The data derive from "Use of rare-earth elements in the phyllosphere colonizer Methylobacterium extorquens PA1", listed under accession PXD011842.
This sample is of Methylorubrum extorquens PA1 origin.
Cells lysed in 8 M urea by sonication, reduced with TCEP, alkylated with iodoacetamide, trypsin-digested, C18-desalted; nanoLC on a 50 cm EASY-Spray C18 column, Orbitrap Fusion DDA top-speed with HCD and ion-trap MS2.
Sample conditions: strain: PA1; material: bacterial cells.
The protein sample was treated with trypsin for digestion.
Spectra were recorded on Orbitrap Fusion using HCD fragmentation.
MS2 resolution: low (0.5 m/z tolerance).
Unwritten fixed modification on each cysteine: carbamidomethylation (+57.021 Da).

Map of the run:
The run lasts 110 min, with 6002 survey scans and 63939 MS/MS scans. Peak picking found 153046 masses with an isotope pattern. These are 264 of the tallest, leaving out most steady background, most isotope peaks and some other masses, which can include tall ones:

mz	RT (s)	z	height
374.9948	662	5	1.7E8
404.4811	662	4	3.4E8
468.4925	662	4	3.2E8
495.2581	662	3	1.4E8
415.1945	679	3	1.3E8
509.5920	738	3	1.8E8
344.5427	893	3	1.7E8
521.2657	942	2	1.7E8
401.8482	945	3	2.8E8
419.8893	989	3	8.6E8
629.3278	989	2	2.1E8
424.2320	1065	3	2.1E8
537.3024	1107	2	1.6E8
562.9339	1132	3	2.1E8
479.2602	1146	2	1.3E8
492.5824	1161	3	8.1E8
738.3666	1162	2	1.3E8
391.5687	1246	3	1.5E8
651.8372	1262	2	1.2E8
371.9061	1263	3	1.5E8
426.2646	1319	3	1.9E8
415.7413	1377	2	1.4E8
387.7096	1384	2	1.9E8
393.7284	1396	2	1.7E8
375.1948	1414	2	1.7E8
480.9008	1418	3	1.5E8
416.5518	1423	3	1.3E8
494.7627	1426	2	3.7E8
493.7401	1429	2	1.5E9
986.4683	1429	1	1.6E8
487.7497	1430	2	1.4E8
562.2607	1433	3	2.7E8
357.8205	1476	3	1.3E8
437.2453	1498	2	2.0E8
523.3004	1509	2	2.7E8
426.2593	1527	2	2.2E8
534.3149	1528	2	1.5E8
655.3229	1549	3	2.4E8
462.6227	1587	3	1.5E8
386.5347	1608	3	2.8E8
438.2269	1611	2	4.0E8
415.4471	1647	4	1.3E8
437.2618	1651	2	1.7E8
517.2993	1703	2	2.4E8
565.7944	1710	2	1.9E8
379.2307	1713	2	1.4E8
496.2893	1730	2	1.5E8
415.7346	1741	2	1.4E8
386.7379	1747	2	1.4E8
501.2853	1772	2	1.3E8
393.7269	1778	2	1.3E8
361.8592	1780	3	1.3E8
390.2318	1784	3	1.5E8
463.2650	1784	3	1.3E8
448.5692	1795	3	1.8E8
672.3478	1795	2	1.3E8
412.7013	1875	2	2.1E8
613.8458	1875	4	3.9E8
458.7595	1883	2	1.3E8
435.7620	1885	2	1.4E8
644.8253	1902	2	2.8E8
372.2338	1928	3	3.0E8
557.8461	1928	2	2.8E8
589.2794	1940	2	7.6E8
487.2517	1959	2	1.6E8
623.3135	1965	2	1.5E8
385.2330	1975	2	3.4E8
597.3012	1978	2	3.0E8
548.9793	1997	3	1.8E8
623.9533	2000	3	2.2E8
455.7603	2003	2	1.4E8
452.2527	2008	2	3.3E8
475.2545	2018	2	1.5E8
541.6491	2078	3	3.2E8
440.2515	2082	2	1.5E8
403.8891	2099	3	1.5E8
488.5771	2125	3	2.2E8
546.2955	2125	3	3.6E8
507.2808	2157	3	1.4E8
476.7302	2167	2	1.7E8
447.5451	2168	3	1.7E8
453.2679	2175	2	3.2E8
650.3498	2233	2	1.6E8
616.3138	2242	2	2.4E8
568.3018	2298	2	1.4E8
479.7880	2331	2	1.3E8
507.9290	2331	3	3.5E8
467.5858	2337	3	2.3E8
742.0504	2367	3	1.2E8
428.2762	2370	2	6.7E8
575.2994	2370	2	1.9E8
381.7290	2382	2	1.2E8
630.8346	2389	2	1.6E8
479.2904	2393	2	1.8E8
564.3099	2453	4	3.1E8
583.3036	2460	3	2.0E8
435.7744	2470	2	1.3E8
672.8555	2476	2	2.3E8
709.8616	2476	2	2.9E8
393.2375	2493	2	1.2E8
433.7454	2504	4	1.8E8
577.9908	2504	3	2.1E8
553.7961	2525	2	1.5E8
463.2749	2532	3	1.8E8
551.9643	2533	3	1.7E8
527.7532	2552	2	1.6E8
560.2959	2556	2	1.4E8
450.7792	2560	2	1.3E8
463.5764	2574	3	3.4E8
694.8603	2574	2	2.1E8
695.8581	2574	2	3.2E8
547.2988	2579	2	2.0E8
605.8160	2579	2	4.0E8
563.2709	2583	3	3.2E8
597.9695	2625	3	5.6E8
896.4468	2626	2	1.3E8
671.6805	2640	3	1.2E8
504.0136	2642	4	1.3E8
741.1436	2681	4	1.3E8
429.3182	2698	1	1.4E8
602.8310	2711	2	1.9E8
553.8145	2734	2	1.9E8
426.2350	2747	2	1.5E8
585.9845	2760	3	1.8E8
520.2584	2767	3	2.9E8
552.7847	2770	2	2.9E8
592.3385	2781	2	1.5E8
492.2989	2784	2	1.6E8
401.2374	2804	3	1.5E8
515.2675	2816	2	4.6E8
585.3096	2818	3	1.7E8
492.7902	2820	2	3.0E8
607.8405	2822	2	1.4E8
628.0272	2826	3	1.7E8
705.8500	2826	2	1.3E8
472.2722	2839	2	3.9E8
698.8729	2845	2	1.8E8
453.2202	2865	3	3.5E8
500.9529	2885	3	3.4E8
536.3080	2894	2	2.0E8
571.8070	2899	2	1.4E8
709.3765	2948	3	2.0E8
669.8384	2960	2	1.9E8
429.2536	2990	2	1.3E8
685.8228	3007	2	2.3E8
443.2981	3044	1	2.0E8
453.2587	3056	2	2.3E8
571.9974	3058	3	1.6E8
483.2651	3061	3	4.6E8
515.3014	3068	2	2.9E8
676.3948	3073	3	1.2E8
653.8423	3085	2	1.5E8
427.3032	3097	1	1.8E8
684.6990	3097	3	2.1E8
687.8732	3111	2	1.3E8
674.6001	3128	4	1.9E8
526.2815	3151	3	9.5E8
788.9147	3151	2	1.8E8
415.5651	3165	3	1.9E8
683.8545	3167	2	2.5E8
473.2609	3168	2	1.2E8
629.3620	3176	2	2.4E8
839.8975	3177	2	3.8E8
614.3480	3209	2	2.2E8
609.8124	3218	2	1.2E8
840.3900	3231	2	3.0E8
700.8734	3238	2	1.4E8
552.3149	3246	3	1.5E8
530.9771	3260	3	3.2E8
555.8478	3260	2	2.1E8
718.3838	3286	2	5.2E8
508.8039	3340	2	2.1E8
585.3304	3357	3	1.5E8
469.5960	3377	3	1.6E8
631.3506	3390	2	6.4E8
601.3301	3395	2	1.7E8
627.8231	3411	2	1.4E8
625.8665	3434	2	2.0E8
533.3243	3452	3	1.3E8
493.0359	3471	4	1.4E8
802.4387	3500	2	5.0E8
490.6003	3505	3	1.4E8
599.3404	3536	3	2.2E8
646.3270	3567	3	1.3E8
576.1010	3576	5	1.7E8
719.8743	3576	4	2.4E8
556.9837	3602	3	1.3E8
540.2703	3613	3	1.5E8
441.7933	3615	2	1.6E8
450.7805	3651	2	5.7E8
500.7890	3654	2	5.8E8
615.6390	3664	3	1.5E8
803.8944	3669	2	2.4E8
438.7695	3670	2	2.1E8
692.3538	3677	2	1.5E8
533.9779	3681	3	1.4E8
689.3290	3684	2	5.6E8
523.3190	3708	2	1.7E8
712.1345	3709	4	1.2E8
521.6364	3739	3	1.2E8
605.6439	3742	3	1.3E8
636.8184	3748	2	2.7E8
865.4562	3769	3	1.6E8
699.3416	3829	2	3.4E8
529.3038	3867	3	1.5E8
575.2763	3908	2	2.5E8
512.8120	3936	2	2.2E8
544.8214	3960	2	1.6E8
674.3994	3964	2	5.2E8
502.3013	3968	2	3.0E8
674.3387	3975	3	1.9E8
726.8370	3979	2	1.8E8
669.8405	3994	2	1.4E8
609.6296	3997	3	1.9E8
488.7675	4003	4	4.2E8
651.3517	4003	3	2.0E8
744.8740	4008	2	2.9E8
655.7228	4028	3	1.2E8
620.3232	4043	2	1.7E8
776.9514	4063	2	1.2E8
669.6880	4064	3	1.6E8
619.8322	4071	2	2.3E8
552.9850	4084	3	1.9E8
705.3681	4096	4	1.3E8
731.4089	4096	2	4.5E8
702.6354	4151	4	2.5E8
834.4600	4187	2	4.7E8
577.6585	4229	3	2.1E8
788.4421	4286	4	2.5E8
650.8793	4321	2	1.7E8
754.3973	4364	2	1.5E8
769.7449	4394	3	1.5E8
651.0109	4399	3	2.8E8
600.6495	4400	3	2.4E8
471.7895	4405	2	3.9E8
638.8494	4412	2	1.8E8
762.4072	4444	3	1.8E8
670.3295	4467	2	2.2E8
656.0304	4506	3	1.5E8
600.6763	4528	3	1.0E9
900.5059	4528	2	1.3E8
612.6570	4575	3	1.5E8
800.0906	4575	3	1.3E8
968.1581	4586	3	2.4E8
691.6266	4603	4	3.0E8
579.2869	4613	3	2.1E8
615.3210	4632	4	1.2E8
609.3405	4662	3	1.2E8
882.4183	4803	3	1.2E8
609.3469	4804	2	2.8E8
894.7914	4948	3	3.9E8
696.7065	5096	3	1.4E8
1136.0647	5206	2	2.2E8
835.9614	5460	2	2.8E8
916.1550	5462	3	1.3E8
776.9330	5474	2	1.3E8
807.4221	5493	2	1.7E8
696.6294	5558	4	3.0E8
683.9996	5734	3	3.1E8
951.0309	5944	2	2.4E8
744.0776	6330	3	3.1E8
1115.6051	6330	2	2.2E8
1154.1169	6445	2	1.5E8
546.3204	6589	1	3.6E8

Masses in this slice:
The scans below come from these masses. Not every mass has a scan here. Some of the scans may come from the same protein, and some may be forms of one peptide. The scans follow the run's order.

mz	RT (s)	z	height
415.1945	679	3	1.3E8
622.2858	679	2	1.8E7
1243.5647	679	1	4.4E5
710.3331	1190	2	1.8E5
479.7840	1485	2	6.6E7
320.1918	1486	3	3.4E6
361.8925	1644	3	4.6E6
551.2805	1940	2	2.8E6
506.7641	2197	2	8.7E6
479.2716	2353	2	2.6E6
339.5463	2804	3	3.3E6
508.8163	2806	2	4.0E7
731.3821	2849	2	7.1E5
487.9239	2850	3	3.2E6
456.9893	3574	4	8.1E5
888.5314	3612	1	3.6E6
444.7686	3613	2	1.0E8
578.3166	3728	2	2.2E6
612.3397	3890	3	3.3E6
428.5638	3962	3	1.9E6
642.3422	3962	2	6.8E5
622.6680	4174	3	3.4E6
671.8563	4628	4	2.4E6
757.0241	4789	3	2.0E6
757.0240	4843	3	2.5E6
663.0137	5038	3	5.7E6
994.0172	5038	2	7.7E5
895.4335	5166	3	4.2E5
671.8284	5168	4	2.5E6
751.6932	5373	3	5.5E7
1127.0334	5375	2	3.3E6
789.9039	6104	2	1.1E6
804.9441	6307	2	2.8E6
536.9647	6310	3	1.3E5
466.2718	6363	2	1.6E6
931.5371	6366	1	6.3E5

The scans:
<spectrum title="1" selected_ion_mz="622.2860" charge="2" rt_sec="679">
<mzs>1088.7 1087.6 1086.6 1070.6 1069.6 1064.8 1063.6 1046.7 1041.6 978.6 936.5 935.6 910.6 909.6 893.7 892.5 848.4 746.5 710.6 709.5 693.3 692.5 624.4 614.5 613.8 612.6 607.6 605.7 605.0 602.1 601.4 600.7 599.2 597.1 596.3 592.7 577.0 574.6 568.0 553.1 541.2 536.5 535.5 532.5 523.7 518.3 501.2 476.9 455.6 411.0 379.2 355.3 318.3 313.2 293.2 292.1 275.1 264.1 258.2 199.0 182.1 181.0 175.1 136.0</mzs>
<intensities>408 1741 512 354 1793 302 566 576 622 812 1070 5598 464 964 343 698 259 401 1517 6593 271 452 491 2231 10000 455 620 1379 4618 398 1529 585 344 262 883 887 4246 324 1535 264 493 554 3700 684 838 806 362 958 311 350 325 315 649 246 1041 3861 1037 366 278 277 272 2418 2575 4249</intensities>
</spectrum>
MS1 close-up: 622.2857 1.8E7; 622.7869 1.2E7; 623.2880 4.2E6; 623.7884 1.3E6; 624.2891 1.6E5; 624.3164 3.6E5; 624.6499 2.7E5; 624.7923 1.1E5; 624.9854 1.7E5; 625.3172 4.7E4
First choice: YQSRPGGYCR
How sure: almost certain
Marked peaks: precursor-18^2 613.8, y6 709.5, b2 292.1, b4 535.5, y1 175.1, b5-18 614.5, b9 1069.6, y6 13C 710.6, b2-17 275.1, b8 909.6, y8^2 476.9, b4-17 518.3, b8-17 892.5, y2-17 318.3, a9 1041.6, y9-17 1063.6, b4 13C 536.5, b8 13C 910.6, y6-17 692.5, b7 746.5, b9 13C 1070.6, b8-17 13C 893.7, b3 379.2, y6^2 355.3, y7-17 848.4

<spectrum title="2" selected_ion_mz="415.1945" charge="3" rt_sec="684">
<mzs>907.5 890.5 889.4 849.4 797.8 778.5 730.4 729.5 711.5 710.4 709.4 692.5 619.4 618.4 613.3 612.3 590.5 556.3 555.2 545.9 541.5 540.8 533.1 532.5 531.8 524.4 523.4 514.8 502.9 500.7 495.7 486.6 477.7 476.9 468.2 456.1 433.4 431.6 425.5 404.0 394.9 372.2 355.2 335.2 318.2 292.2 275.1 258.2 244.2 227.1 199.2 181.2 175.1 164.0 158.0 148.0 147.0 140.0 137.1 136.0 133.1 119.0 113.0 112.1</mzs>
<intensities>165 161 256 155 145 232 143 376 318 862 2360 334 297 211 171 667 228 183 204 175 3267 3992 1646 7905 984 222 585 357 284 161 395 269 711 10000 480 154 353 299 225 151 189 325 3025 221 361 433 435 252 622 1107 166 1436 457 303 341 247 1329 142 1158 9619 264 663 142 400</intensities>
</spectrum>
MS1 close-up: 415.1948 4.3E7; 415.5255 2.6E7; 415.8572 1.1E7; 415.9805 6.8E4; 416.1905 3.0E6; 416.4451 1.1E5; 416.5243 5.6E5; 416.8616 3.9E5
The same neutral mass as scan 1, at another charge and at about the same time. Shared peaks include scan 1's b2, y1, y6, y6^2 and y8^2.
First choice: YQSRPGGYCR
How sure: almost certain
Marked peaks: y8^2 476.9, imm(Y) 136.0, y9^2 540.8, y6^2 355.2, y6 709.4, b2^2 147.0, y9-18^2 531.8, y6 13C 710.4, y5 612.3, y1 175.1, b2 292.2, y7^2 433.4, y2 335.2, y4 555.2, y5 13C 613.3

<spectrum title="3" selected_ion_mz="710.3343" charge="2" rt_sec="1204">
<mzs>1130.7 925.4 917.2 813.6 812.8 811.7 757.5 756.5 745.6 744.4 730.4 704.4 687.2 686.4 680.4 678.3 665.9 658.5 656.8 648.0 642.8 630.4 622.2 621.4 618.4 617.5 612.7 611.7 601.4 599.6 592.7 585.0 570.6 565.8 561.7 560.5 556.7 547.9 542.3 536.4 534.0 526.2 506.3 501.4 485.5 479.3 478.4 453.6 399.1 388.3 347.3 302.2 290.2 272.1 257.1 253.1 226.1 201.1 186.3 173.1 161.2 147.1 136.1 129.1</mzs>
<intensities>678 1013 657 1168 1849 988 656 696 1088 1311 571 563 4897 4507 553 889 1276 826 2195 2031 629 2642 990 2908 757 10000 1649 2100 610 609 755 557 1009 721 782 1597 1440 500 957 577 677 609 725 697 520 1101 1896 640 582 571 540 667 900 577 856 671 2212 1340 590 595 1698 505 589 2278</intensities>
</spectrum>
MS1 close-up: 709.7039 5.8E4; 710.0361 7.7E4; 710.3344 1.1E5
First choice: GKDSGPTSVETAEAA
How sure: almost certain
Marked peaks: b13^2 630.4, y2 161.2, b14^2 665.9, b6 542.3, y3 290.2, b12 1130.7, y3-18 272.1, b4 388.3, b8 730.4

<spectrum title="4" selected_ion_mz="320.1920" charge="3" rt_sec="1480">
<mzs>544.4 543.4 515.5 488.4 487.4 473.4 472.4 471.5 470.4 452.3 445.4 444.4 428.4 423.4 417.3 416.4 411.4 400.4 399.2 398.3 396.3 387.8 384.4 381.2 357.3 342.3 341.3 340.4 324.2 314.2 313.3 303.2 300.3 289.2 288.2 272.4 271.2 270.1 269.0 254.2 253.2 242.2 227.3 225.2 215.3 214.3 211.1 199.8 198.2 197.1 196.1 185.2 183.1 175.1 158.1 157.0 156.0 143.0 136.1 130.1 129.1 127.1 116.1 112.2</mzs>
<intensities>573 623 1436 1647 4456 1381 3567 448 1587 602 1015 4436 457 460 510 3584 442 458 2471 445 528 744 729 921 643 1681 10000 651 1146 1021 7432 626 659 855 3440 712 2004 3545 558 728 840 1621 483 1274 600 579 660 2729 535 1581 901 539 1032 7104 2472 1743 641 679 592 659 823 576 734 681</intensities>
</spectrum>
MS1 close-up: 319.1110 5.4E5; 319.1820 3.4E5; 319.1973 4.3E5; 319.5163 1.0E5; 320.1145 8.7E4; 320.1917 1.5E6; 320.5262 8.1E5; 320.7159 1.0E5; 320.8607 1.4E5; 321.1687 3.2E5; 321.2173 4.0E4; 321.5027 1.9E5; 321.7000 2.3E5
First choice: RLAMAQIR
How sure: almost certain
Marked peaks: b3 341.3, a3 313.3, y1 175.1, y4 487.4, y3 416.4, b4 472.4, b2 270.1, y2 288.2, y1-17 158.1, y3-17 399.2, y4 13C 488.4, a2 242.2, b4 13C 473.4, b3-17 324.2, b2-17 253.2, a1 129.1, b5 543.4, y3 13C 417.3, y3-17 13C 400.4

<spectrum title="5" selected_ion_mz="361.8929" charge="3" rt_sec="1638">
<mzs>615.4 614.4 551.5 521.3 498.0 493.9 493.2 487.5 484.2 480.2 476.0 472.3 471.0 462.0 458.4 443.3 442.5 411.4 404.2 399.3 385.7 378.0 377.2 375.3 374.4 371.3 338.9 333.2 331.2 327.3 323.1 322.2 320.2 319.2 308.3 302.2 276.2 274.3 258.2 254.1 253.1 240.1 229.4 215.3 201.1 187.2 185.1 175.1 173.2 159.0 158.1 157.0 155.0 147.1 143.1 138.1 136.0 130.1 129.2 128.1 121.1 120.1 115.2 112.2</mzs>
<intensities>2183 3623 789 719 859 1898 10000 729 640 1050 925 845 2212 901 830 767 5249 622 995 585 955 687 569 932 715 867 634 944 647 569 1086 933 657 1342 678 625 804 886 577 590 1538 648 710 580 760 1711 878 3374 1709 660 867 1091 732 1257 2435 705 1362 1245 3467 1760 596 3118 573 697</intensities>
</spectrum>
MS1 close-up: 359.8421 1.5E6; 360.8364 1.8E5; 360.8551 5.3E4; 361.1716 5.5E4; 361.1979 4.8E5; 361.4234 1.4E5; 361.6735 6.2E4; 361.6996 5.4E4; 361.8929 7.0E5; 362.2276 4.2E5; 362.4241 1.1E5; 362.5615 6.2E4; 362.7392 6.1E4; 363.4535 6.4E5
First choice: VTIRPIAGTR
How sure: almost certain
Marked peaks: y9^2 493.2, y8^2 442.5, y6 614.4, y1 175.1, a2 173.2, y4 404.2, y7^2 385.7, y3 333.2, y2 276.2, b2 201.1, y2-18 258.2

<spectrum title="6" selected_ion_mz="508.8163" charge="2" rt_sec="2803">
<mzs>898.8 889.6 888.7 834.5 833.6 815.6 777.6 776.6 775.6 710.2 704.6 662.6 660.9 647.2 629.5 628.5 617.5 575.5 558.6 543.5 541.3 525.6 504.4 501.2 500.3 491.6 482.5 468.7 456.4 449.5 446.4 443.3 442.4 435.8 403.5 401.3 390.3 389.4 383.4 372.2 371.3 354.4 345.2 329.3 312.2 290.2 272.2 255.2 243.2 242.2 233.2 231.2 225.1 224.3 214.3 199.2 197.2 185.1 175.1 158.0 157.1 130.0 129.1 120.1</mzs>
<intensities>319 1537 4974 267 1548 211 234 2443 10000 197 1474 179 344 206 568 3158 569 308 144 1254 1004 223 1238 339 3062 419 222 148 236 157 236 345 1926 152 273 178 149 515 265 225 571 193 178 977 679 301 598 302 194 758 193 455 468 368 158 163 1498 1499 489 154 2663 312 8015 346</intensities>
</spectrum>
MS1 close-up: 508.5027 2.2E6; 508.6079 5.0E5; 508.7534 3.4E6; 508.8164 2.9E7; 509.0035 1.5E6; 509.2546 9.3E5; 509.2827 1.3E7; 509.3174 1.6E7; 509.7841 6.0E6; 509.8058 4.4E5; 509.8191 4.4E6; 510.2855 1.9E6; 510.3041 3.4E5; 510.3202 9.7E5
First choice: KLFSVLGPR
How sure: almost certain
Marked peaks: y7 775.6, y8 888.7, y6 628.5, precursor-18^2 500.3, y1-18 157.1, y7 13C 776.6, y4 442.4, y8 13C 889.6, y5 541.3, y3 329.3, b2 242.2, y3-17 312.2, y2 272.2, b3-18 371.3, y6 13C 629.5, b3 389.4, y1 175.1, b2-17 225.1, b2-18 224.3, imm(F) 120.1, y4 13C 443.3, b5 575.5, y2-17 255.2, b3 13C 390.3

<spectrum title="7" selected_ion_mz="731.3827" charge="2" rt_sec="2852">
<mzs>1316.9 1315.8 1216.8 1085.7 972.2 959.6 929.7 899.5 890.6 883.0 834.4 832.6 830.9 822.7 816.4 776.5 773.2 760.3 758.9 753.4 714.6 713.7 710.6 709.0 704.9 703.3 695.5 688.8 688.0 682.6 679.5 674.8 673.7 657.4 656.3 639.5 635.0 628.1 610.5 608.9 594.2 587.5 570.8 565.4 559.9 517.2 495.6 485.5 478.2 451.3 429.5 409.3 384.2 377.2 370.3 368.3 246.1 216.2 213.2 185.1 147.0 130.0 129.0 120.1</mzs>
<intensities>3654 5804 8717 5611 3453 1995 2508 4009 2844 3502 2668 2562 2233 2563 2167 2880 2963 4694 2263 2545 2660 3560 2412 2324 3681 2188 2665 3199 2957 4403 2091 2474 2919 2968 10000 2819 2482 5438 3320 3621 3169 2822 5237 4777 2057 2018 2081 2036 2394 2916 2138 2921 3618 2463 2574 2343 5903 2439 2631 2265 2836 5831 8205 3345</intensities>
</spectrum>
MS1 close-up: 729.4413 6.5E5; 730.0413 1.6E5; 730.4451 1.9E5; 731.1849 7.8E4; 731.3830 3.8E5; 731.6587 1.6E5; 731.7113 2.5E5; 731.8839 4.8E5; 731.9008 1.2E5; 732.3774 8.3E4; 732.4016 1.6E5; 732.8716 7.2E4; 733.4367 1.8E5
First choice: LAMAQIRDADMVK
How sure: highly likely
Marked peaks: b11 1216.8, y2 246.1, b12 1315.8, b10 1085.7, b8 899.5, b12 13C 1316.9, b11^2 608.9, b6-18 610.5, y1 147.0, y11^2 639.5, y7 834.4, y3 377.2, b2 185.1

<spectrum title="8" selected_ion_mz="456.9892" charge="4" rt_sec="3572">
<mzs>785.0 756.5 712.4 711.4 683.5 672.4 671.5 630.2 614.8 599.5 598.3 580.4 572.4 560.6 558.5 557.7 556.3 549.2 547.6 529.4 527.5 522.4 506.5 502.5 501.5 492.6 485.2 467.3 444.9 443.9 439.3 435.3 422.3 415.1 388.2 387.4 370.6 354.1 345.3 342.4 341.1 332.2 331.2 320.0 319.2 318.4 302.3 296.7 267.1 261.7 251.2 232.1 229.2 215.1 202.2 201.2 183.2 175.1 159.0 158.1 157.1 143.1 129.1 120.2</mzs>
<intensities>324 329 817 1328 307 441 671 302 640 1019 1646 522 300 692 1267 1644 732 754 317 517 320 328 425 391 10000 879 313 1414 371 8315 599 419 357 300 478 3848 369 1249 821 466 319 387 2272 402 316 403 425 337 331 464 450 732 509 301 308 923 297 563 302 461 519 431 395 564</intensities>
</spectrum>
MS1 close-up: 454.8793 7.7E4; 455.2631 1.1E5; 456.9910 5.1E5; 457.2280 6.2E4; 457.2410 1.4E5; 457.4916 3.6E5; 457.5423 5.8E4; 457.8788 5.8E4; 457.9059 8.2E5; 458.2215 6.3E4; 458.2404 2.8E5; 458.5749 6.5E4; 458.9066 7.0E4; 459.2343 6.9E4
First choice: SEHLMLLDLGRNDVGR
How sure: almost certain
Marked peaks: y9^2 501.5, y8^2 443.9, y7^2 387.4, y3 331.2, b5 598.3, y10^2 557.7, b4 467.3, b6 711.4, b3 354.1, y2 232.1, y1 175.1

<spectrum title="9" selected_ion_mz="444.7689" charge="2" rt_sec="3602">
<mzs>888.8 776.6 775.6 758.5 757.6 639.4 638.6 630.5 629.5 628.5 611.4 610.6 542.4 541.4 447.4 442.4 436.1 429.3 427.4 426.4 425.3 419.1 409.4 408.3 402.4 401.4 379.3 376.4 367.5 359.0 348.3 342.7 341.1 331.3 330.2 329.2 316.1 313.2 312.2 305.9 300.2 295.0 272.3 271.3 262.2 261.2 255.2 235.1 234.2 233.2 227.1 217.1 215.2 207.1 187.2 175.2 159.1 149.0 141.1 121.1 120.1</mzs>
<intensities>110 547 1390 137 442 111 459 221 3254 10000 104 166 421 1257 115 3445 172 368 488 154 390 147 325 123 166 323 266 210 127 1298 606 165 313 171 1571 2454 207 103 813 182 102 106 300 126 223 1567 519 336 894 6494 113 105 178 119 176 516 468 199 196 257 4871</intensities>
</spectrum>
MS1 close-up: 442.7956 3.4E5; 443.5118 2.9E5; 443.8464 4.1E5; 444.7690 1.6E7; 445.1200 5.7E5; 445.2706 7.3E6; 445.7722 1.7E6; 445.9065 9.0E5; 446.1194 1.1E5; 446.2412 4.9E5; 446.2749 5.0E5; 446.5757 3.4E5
Compared with scan 6, this peptide measures about 128.09 Da lighter. The peaks in common include that scan's y1, y2, y3, y4, y5, y6 and y7. Shifted by that mass: that scan's b3 to 261.2 (b2 here).
First choice: LFSVLGPR
How sure: almost certain
Marked peaks: y6 628.5, a2 233.2, imm(F) 120.1, y4 442.4, y6 13C 629.5, y3 329.2, b2 261.2, y7 775.6, y5 541.4, y3-17 312.2, b3 348.3, y7 13C 776.6, y2-17 255.2, y1 175.2, y7-18 757.6, y4-17 425.3, b4-18 429.3, y2 272.3, y7-18^2 379.3, y4-17 13C 426.4

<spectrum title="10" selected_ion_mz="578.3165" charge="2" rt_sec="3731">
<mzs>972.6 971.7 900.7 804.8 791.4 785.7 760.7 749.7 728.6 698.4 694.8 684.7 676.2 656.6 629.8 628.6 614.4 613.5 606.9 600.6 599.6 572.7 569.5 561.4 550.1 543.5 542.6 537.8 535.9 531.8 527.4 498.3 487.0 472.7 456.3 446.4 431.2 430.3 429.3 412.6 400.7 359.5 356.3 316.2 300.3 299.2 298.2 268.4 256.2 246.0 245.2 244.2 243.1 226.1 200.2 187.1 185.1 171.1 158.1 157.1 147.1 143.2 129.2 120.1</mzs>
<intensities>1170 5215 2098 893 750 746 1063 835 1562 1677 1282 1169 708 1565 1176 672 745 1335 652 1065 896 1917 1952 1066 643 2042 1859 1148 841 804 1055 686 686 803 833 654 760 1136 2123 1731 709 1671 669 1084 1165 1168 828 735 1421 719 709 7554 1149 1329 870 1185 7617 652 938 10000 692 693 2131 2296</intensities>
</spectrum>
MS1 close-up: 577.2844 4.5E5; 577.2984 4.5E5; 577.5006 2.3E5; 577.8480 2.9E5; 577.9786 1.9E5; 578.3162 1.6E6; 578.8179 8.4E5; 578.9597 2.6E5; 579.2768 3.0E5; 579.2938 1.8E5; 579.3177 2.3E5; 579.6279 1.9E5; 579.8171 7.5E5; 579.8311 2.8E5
First choice: ALADELLADPK
How sure: almost certain
Marked peaks: a2 157.1, b2 185.1, y2 244.2, y9 971.7, y1-18 129.2, y8 900.7, y5 543.5, precursor-18^2 569.5, y3 359.5, y6 656.6, b3 256.2, b6 613.5, y9 13C 972.6, y7 785.7, y1 147.1

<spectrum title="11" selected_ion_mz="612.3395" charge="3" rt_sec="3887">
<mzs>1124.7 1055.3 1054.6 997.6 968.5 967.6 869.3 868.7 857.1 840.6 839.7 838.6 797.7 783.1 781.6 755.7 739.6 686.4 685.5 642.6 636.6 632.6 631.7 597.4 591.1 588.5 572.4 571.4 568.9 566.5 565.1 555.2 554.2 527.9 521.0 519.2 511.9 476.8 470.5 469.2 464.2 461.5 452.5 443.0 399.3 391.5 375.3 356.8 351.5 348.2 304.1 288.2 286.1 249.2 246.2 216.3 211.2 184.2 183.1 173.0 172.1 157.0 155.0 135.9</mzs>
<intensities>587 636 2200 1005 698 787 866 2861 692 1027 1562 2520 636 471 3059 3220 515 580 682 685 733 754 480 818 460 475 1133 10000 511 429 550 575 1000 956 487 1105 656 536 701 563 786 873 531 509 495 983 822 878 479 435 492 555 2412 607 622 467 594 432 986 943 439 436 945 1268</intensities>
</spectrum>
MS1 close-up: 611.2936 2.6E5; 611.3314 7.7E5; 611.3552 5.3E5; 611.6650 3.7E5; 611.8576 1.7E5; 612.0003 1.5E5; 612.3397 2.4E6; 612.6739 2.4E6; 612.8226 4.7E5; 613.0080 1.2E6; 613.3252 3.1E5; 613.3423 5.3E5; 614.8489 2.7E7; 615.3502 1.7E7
First choice: LDRVAEALEGPLPVEAR
How sure: almost certain
Marked peaks: y5 571.4, y7 781.6, b8 868.7, y8 838.6, b10 1054.6, y8 13C 839.7, y5 13C 572.4, b9 997.6, y7^2 391.5, b10^2 527.9, y3 375.3, y9 967.6, y2 246.2, b2-18 211.2

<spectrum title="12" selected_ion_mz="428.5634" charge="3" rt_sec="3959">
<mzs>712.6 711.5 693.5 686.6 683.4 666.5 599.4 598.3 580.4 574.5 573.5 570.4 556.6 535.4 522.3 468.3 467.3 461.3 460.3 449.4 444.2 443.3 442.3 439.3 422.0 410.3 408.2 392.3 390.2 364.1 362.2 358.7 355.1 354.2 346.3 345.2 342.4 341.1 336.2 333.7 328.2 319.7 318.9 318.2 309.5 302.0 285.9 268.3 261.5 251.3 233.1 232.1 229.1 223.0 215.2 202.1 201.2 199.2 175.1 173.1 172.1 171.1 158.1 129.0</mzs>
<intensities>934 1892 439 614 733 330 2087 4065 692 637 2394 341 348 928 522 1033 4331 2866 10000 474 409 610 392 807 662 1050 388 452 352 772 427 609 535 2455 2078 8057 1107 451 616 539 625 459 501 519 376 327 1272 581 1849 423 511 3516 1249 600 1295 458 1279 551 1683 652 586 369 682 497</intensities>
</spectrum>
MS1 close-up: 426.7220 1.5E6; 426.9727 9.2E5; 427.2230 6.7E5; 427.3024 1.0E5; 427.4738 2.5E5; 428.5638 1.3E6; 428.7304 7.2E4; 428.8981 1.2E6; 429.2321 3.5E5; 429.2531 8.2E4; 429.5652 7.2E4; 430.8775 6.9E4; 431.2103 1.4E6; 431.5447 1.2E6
Against scan 8, this peptide measures about 541.26 Da lighter. The peaks in common include that scan's b3, b4, b5, b6, y1 and y2.
First choice: SEHLMLLDLGR
How sure: almost certain
Marked peaks: y4 460.3, y3 345.2, b4 467.3, b5 598.3, y2 232.1, y4 13C 461.3, b3 354.2, y5 573.5, b5 13C 599.4, b6 711.5, y1 175.1, y2-17 215.2, b4 13C 468.3, b6 13C 712.6, a4 439.3, y5 13C 574.5, y6 686.6, b3 13C 355.1

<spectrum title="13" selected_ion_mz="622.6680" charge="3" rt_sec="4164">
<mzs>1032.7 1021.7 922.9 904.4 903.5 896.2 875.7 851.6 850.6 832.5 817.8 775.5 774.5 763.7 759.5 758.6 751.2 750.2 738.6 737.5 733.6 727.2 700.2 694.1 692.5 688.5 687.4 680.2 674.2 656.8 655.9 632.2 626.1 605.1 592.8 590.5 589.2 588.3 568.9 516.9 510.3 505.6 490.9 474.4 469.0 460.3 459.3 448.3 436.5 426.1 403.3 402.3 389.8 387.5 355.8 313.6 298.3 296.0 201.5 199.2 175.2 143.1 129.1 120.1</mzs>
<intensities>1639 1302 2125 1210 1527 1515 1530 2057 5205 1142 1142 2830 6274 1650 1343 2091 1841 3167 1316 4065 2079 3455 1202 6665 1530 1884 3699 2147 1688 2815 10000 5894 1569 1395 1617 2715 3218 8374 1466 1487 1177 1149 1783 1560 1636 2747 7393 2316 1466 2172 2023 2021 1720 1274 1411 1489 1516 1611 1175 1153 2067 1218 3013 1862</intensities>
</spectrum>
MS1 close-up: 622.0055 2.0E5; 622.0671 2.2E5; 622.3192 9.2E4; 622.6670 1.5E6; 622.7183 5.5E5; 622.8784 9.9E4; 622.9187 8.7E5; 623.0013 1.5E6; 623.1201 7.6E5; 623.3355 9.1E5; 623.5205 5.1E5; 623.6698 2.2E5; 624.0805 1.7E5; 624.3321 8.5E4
First choice: AVHAGPGFLLESVEGGAVR
How sure: almost certain
Marked peaks: y6 588.3, y5 459.3, y8 774.5, b9 850.6, b8 737.5, y7 687.4, y6 13C 589.2, y8 13C 775.5, y5 13C 460.3, b9^2 426.1, y1 175.2, b9 13C 851.6, y4 402.3, y7 13C 688.5, imm(F) 120.1, b7^2 296.0, y9 903.5, b5 436.5, b8 13C 738.6

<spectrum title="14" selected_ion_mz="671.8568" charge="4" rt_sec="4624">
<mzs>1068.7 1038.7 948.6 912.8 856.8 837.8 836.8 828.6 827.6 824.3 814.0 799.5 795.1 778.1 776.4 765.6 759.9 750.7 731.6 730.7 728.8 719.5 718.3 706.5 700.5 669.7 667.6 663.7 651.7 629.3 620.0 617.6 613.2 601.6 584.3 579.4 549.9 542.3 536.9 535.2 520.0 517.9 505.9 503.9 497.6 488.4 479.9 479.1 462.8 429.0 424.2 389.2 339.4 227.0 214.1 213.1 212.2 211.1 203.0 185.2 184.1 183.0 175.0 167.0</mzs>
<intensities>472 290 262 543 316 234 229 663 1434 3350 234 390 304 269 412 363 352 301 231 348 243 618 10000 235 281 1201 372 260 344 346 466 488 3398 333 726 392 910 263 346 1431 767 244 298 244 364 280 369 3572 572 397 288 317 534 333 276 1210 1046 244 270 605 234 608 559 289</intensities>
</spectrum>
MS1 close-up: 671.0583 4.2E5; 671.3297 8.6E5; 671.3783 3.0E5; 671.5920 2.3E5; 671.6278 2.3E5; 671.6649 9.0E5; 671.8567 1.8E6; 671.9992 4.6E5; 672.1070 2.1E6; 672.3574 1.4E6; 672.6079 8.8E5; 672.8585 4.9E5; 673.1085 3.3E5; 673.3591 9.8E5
First choice: AMERLPEPNPDPLGVPDAILMRPR
How sure: almost certain
Marked peaks: y13^2 718.3, y13^3 479.1, y11^2 613.2, y15^2 824.3, b7 827.6, y9^2 535.2, y12^2 669.7, y15^3 549.9, b7 13C 828.6, b2-18 185.2, y9 1068.7, b9 1038.7, b4 488.4

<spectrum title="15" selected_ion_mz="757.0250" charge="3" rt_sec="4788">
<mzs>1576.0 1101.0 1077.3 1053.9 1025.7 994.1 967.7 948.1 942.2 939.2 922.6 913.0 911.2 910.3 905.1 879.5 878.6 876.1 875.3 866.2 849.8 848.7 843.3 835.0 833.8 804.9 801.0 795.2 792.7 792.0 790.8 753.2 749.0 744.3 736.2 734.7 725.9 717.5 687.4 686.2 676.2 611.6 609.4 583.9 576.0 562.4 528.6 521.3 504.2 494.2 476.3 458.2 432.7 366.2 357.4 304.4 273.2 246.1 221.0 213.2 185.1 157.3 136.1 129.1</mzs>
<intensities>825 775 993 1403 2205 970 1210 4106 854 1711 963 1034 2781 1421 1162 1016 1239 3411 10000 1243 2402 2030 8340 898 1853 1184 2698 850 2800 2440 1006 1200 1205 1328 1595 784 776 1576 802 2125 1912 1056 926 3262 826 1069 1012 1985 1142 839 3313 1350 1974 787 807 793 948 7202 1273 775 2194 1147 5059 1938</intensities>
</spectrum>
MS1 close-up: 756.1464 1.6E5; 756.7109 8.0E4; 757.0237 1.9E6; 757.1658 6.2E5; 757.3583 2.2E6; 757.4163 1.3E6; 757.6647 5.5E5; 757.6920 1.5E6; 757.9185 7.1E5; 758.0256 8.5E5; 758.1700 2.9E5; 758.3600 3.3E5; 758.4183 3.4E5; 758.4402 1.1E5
First choice: YGDNAPM(+15.99)AVIEFVDRDVDAR
How sure: almost certain
Marked peaks: y15^2 875.3, y2 246.1, imm(Y) 136.1, y15^3 583.9, b5 521.3, y12^2 717.5, y16^2 910.3, y19^2 1053.9, b2 221.0, y17^2 967.7, y13^2 753.2, b5-17 504.2, y10^2 611.6, y6^2 366.2

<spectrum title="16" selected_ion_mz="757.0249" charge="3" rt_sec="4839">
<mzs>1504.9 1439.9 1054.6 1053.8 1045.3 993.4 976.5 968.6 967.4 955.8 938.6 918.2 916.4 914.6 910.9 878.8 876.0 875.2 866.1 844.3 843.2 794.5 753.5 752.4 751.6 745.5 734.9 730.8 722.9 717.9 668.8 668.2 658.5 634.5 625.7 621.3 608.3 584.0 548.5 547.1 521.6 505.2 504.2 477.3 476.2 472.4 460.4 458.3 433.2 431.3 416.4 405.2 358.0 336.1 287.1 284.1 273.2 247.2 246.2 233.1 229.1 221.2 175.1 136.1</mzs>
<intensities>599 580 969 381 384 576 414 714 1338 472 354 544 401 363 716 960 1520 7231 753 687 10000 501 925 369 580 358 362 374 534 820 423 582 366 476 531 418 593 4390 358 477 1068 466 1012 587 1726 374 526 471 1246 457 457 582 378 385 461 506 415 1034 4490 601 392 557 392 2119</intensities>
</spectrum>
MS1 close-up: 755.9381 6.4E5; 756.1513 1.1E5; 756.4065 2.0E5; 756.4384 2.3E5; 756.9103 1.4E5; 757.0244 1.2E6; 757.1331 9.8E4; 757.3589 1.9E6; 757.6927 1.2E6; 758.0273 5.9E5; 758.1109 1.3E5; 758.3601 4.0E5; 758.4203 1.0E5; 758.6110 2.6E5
Same precursor as scan 15. Recurring here: that scan's b2, y2, y15^2, y15^3, y17^2 and y19^2.
First choice: YGDNAPM(+15.99)AVIEFVDRDVDAR
How sure: almost certain
Marked peaks: y15^2 875.2, y2 246.2, y15^3 584.0, imm(Y) 136.1, y17^2 967.4, b4-17 433.2, b5-17 504.2, y13 1504.9, y11^2 668.2, b2 221.2, y4 460.4, b5-17 13C 505.2, y1 175.1, b3 336.1, y19^2 1053.8

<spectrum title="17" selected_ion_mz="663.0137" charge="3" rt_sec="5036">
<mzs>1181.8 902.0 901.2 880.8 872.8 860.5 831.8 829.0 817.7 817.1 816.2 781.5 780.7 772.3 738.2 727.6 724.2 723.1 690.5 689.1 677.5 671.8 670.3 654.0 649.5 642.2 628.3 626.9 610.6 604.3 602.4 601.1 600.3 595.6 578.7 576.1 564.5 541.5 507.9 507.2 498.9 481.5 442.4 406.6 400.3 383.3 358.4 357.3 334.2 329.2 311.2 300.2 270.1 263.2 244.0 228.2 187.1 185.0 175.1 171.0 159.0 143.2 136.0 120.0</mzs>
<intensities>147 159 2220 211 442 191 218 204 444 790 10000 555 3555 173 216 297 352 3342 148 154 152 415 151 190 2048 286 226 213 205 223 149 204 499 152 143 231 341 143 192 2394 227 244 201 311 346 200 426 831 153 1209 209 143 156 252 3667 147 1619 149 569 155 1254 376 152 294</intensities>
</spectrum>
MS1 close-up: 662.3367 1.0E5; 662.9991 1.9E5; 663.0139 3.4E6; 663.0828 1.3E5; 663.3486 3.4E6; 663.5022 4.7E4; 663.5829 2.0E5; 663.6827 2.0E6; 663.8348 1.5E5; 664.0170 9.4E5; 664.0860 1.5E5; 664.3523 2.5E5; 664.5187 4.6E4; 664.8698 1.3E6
First choice: DAGLADFVADERAPLASLR
How sure: almost certain
Marked peaks: y15^2 816.2, b3 244.0, y14^2 780.7, y13^2 723.1, y9^2 507.2, y17^2 901.2, y12^2 649.5, b2 187.1, a2 159.0, b4 or y3-18 357.3, y1 175.1, y16^2 872.8, y10^2 564.5, y7 727.6, imm(F) 120.0, y8^2 442.4

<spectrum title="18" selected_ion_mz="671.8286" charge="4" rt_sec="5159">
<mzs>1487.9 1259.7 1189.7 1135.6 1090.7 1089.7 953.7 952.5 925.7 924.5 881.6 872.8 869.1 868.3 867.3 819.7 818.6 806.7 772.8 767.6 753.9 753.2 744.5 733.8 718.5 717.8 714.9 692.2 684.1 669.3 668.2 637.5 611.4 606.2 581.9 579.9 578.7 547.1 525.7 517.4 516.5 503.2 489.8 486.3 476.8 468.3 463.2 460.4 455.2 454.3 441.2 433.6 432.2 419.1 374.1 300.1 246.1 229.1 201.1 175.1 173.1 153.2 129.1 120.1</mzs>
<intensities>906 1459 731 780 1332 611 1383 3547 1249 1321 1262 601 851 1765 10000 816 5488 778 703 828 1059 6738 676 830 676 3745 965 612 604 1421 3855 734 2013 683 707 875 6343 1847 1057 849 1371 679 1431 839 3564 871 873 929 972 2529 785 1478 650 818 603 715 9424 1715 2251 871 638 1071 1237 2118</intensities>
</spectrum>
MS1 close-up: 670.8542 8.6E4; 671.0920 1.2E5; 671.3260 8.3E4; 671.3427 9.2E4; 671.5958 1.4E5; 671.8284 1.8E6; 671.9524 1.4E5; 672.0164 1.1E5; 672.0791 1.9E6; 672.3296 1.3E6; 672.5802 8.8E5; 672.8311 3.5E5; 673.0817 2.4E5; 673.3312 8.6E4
Relative to scan 15, this peptide measures about 415.23 Da heavier. The peaks in common include scan 15's y2, y10^2, y12^2 and y13^2.
First choice: AGFRYGDNAPMAVIEFVDRDVDAR
How sure: almost certain
Marked peaks: y15^2 867.3, y2 246.1, y13^2 753.2, y15^3 578.7, y14^2 818.6, y12^2 717.8, b9^2 476.8, b9 952.5, imm(F) 120.1, y10^2 611.4, y9^2 547.1, y2-17 229.1, b9 13C 953.7, a9 924.5, b8 881.6, b2 129.1, b10^2 525.7, y4 460.4, y13-17 1487.9, y1 175.1, b7 767.6, b8^2 441.2, b4 432.2

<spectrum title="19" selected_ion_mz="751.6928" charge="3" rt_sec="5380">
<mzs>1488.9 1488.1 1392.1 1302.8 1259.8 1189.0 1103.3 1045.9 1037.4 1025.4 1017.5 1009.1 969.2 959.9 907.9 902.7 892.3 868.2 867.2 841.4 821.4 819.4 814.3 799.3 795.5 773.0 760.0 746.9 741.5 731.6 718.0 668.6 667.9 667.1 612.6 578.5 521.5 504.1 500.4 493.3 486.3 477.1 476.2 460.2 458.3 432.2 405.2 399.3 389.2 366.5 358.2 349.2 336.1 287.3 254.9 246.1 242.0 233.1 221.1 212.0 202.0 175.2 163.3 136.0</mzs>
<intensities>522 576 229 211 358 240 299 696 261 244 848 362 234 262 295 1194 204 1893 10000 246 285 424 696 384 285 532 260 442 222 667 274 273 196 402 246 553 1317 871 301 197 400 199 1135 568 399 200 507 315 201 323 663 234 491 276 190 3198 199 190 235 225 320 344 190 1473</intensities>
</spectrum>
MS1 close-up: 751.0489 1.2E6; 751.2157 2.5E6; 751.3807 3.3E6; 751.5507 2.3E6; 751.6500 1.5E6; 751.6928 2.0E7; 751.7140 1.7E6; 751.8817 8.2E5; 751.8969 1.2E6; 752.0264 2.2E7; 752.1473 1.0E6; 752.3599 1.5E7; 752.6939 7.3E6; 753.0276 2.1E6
Relative to scan 16, this peptide measures about 16.00 Da lighter. Shared peaks include scan 16's b2, b3, y1, y2 and y4. Moved by the same mass, divided by the ion's charge: that scan's y15^2 to 867.2.
First choice: YGDNAPMAVIEFVDRDVDAR
How sure: almost certain
Marked peaks: y15^2 867.2, y2 246.1, imm(Y) 136.0, y16^2 902.7, b5-17 504.1, y4 460.2, b3 336.1, y1 175.2, b2 221.1

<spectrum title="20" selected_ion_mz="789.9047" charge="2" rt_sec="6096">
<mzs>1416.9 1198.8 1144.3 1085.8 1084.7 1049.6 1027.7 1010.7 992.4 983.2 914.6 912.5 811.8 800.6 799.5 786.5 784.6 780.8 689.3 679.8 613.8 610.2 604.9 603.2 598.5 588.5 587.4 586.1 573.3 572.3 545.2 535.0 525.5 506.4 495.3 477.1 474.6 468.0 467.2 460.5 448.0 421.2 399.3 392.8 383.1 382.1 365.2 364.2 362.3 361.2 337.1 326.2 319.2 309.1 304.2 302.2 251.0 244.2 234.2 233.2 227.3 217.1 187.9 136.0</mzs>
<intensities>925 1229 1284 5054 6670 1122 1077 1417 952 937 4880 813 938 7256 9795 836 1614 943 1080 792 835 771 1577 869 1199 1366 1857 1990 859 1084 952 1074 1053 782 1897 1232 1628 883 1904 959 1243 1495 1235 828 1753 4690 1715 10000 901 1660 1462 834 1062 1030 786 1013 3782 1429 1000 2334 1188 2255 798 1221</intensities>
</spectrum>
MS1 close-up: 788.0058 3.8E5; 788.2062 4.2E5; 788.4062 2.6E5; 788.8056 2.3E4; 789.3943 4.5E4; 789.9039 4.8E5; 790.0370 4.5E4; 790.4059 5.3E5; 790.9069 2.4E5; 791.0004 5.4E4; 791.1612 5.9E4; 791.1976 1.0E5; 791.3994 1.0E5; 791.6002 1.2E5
First choice: YSMIGLDPDLIWR
How sure: almost certain
Marked peaks: b3-18 364.2, y6 799.5, y9 1084.7, y9 13C 1085.8, y7 914.6, b3 382.1, b2 251.0, b2-18 233.2, a4 467.2, b4 495.3, y4 587.4, b3-18 13C 365.2, y2 361.2, b4-18 477.1, y8 1027.7, b9 992.4, precursor-18^2 780.8

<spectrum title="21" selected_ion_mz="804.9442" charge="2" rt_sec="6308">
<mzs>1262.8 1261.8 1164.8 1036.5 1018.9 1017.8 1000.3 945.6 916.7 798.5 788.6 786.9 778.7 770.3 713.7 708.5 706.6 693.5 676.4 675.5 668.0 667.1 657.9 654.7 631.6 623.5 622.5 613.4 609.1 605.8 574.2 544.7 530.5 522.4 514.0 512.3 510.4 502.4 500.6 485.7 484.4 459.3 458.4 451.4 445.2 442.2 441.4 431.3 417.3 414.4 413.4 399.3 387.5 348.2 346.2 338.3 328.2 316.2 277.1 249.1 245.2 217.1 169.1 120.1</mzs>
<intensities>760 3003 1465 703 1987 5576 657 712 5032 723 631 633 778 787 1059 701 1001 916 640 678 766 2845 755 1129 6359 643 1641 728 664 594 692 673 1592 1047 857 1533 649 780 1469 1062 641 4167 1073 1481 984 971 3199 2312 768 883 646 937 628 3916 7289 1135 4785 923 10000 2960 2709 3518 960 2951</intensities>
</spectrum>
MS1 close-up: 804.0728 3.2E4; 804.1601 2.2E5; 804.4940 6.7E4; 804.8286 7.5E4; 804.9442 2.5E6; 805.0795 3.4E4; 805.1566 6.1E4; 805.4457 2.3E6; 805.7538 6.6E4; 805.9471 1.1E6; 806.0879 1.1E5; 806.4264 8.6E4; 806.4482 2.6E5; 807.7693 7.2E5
First choice: FEAPFTLPALALYR
How sure: almost certain
Marked peaks: b2 277.1, y11^2 631.6, y9 1017.8, y8 916.7, y8^2 459.3, b3 348.2, y11 1261.8, a2 249.1, y12^2 667.1, y9 13C 1018.9, y11-18^2 622.5, y3 451.4, y9-18^2 500.6, y10 1164.8, y2 338.3, y4 522.4, y6 706.6, b4 445.2, b6 693.5, a4 417.3, y11 13C 1262.8, y12-18^2 657.9, b6-18 675.5, b7-18 788.6

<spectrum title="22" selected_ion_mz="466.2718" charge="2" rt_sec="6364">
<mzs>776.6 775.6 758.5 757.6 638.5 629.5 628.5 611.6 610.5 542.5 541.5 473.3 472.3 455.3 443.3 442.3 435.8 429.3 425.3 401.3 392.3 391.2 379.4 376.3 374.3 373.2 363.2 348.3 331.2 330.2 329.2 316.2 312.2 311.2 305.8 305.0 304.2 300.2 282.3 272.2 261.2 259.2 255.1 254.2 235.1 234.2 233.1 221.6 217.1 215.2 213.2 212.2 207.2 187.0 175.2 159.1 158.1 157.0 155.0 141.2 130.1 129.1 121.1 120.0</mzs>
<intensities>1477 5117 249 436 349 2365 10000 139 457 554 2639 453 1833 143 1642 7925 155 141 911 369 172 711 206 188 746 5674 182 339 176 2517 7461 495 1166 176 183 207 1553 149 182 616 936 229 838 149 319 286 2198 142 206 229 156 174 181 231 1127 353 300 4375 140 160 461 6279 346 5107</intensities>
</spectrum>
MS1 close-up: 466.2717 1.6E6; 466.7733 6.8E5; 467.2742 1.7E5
Against scan 9, this peptide measures about 43.01 Da heavier. The peaks in common include scan 9's y1, y2, y3, y4, y5, y6 and y7. Moved by the same mass: that scan's b2 to 304.2, b3 to 391.2.
First choice: (+43.01)-LFSVLGPR
How sure: highly likely
Marked peaks: y6 628.5, y4 442.3, y3 329.2, a1 129.1, b3-18 373.2, y7 775.6, imm(F) 120.0, b1 157.0, y5 541.5, y6 13C 629.5, b4-18 472.3, y4 13C 443.3, b2 304.2, y7 13C 776.6, y3-17 312.2, y1 175.2, y4-17 425.3, y2-17 255.1, b3 391.2, y2 272.2, y5 13C 542.5, y6-18 610.5, b4-18 13C 473.3, b3 13C 392.3, y6-18 13C 611.6

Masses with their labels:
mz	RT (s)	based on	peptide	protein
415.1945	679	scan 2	YQSRPGGYCR	rplQ
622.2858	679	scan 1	YQSRPGGYCR	rplQ
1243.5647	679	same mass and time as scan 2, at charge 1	YQSRPGGYCR	rplQ
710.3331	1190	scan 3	GKDSGPTSVETAEAA	rplQ
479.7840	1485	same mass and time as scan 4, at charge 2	RLAMAQIR	rplQ
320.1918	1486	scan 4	RLAMAQIR	rplQ
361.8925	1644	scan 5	VTIRPIAGTR	trpE
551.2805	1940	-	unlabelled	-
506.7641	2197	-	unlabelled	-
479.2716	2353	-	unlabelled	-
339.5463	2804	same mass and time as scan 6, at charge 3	KLFSVLGPR	rplQ
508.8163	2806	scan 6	KLFSVLGPR	rplQ
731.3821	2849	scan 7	LAMAQIRDADMVK	rplQ
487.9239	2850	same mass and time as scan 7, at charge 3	LAMAQIRDADMVK	rplQ
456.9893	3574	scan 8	SEHLMLLDLGRNDVGR	trpE
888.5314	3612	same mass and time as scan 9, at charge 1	LFSVLGPR	rplQ
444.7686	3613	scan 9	LFSVLGPR	rplQ
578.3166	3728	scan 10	ALADELLADPK	trpE
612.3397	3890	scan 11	LDRVAEALEGPLPVEAR	trpE
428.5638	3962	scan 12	SEHLMLLDLGR	trpE
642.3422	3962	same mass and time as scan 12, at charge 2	SEHLMLLDLGR	trpE
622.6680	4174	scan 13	AVHAGPGFLLESVEGGAVR	a variant or close relative of trpE
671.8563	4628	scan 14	AMERLPEPNPDPLGVPDAILMRPR	trpE
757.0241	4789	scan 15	YGDNAPM(+15.99)AVIEFVDRDVDAR	rplQ
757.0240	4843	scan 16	YGDNAPM(+15.99)AVIEFVDRDVDAR	rplQ
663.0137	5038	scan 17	DAGLADFVADERAPLASLR	trpE
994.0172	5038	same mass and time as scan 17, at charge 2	DAGLADFVADERAPLASLR	trpE
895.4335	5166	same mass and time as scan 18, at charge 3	AGFRYGDNAPMAVIEFVDRDVDAR	rplQ
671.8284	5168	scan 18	AGFRYGDNAPMAVIEFVDRDVDAR	rplQ
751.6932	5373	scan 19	YGDNAPMAVIEFVDRDVDAR	rplQ
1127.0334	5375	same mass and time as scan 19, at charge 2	YGDNAPMAVIEFVDRDVDAR	rplQ
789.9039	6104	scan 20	YSMIGLDPDLIWR	trpE
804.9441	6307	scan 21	FEAPFTLPALALYR	trpE
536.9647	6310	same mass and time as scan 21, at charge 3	FEAPFTLPALALYR	trpE
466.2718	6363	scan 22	(+43.01)-LFSVLGPR	rplQ
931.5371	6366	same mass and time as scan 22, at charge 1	(+43.01)-LFSVLGPR	rplQ

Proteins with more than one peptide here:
- Scans 1, 2, 3, 4, 6, 7, 9, 15, 16, 18, 19 and 22: 8 peptides of Large ribosomal subunit protein bL17 (rplQ, A9W4R4, Methylorubrum extorquens). These scans cover residues 64-96 and 100-138 of its 138 residues.
- Scans 5, 8, 10, 11, 12, 13, 14, 17, 20 and 21: 10 peptides of Anthranilate synthase component 1 (trpE, A0AAX3WET3, Methylorubrum extorquens) or of its close relatives.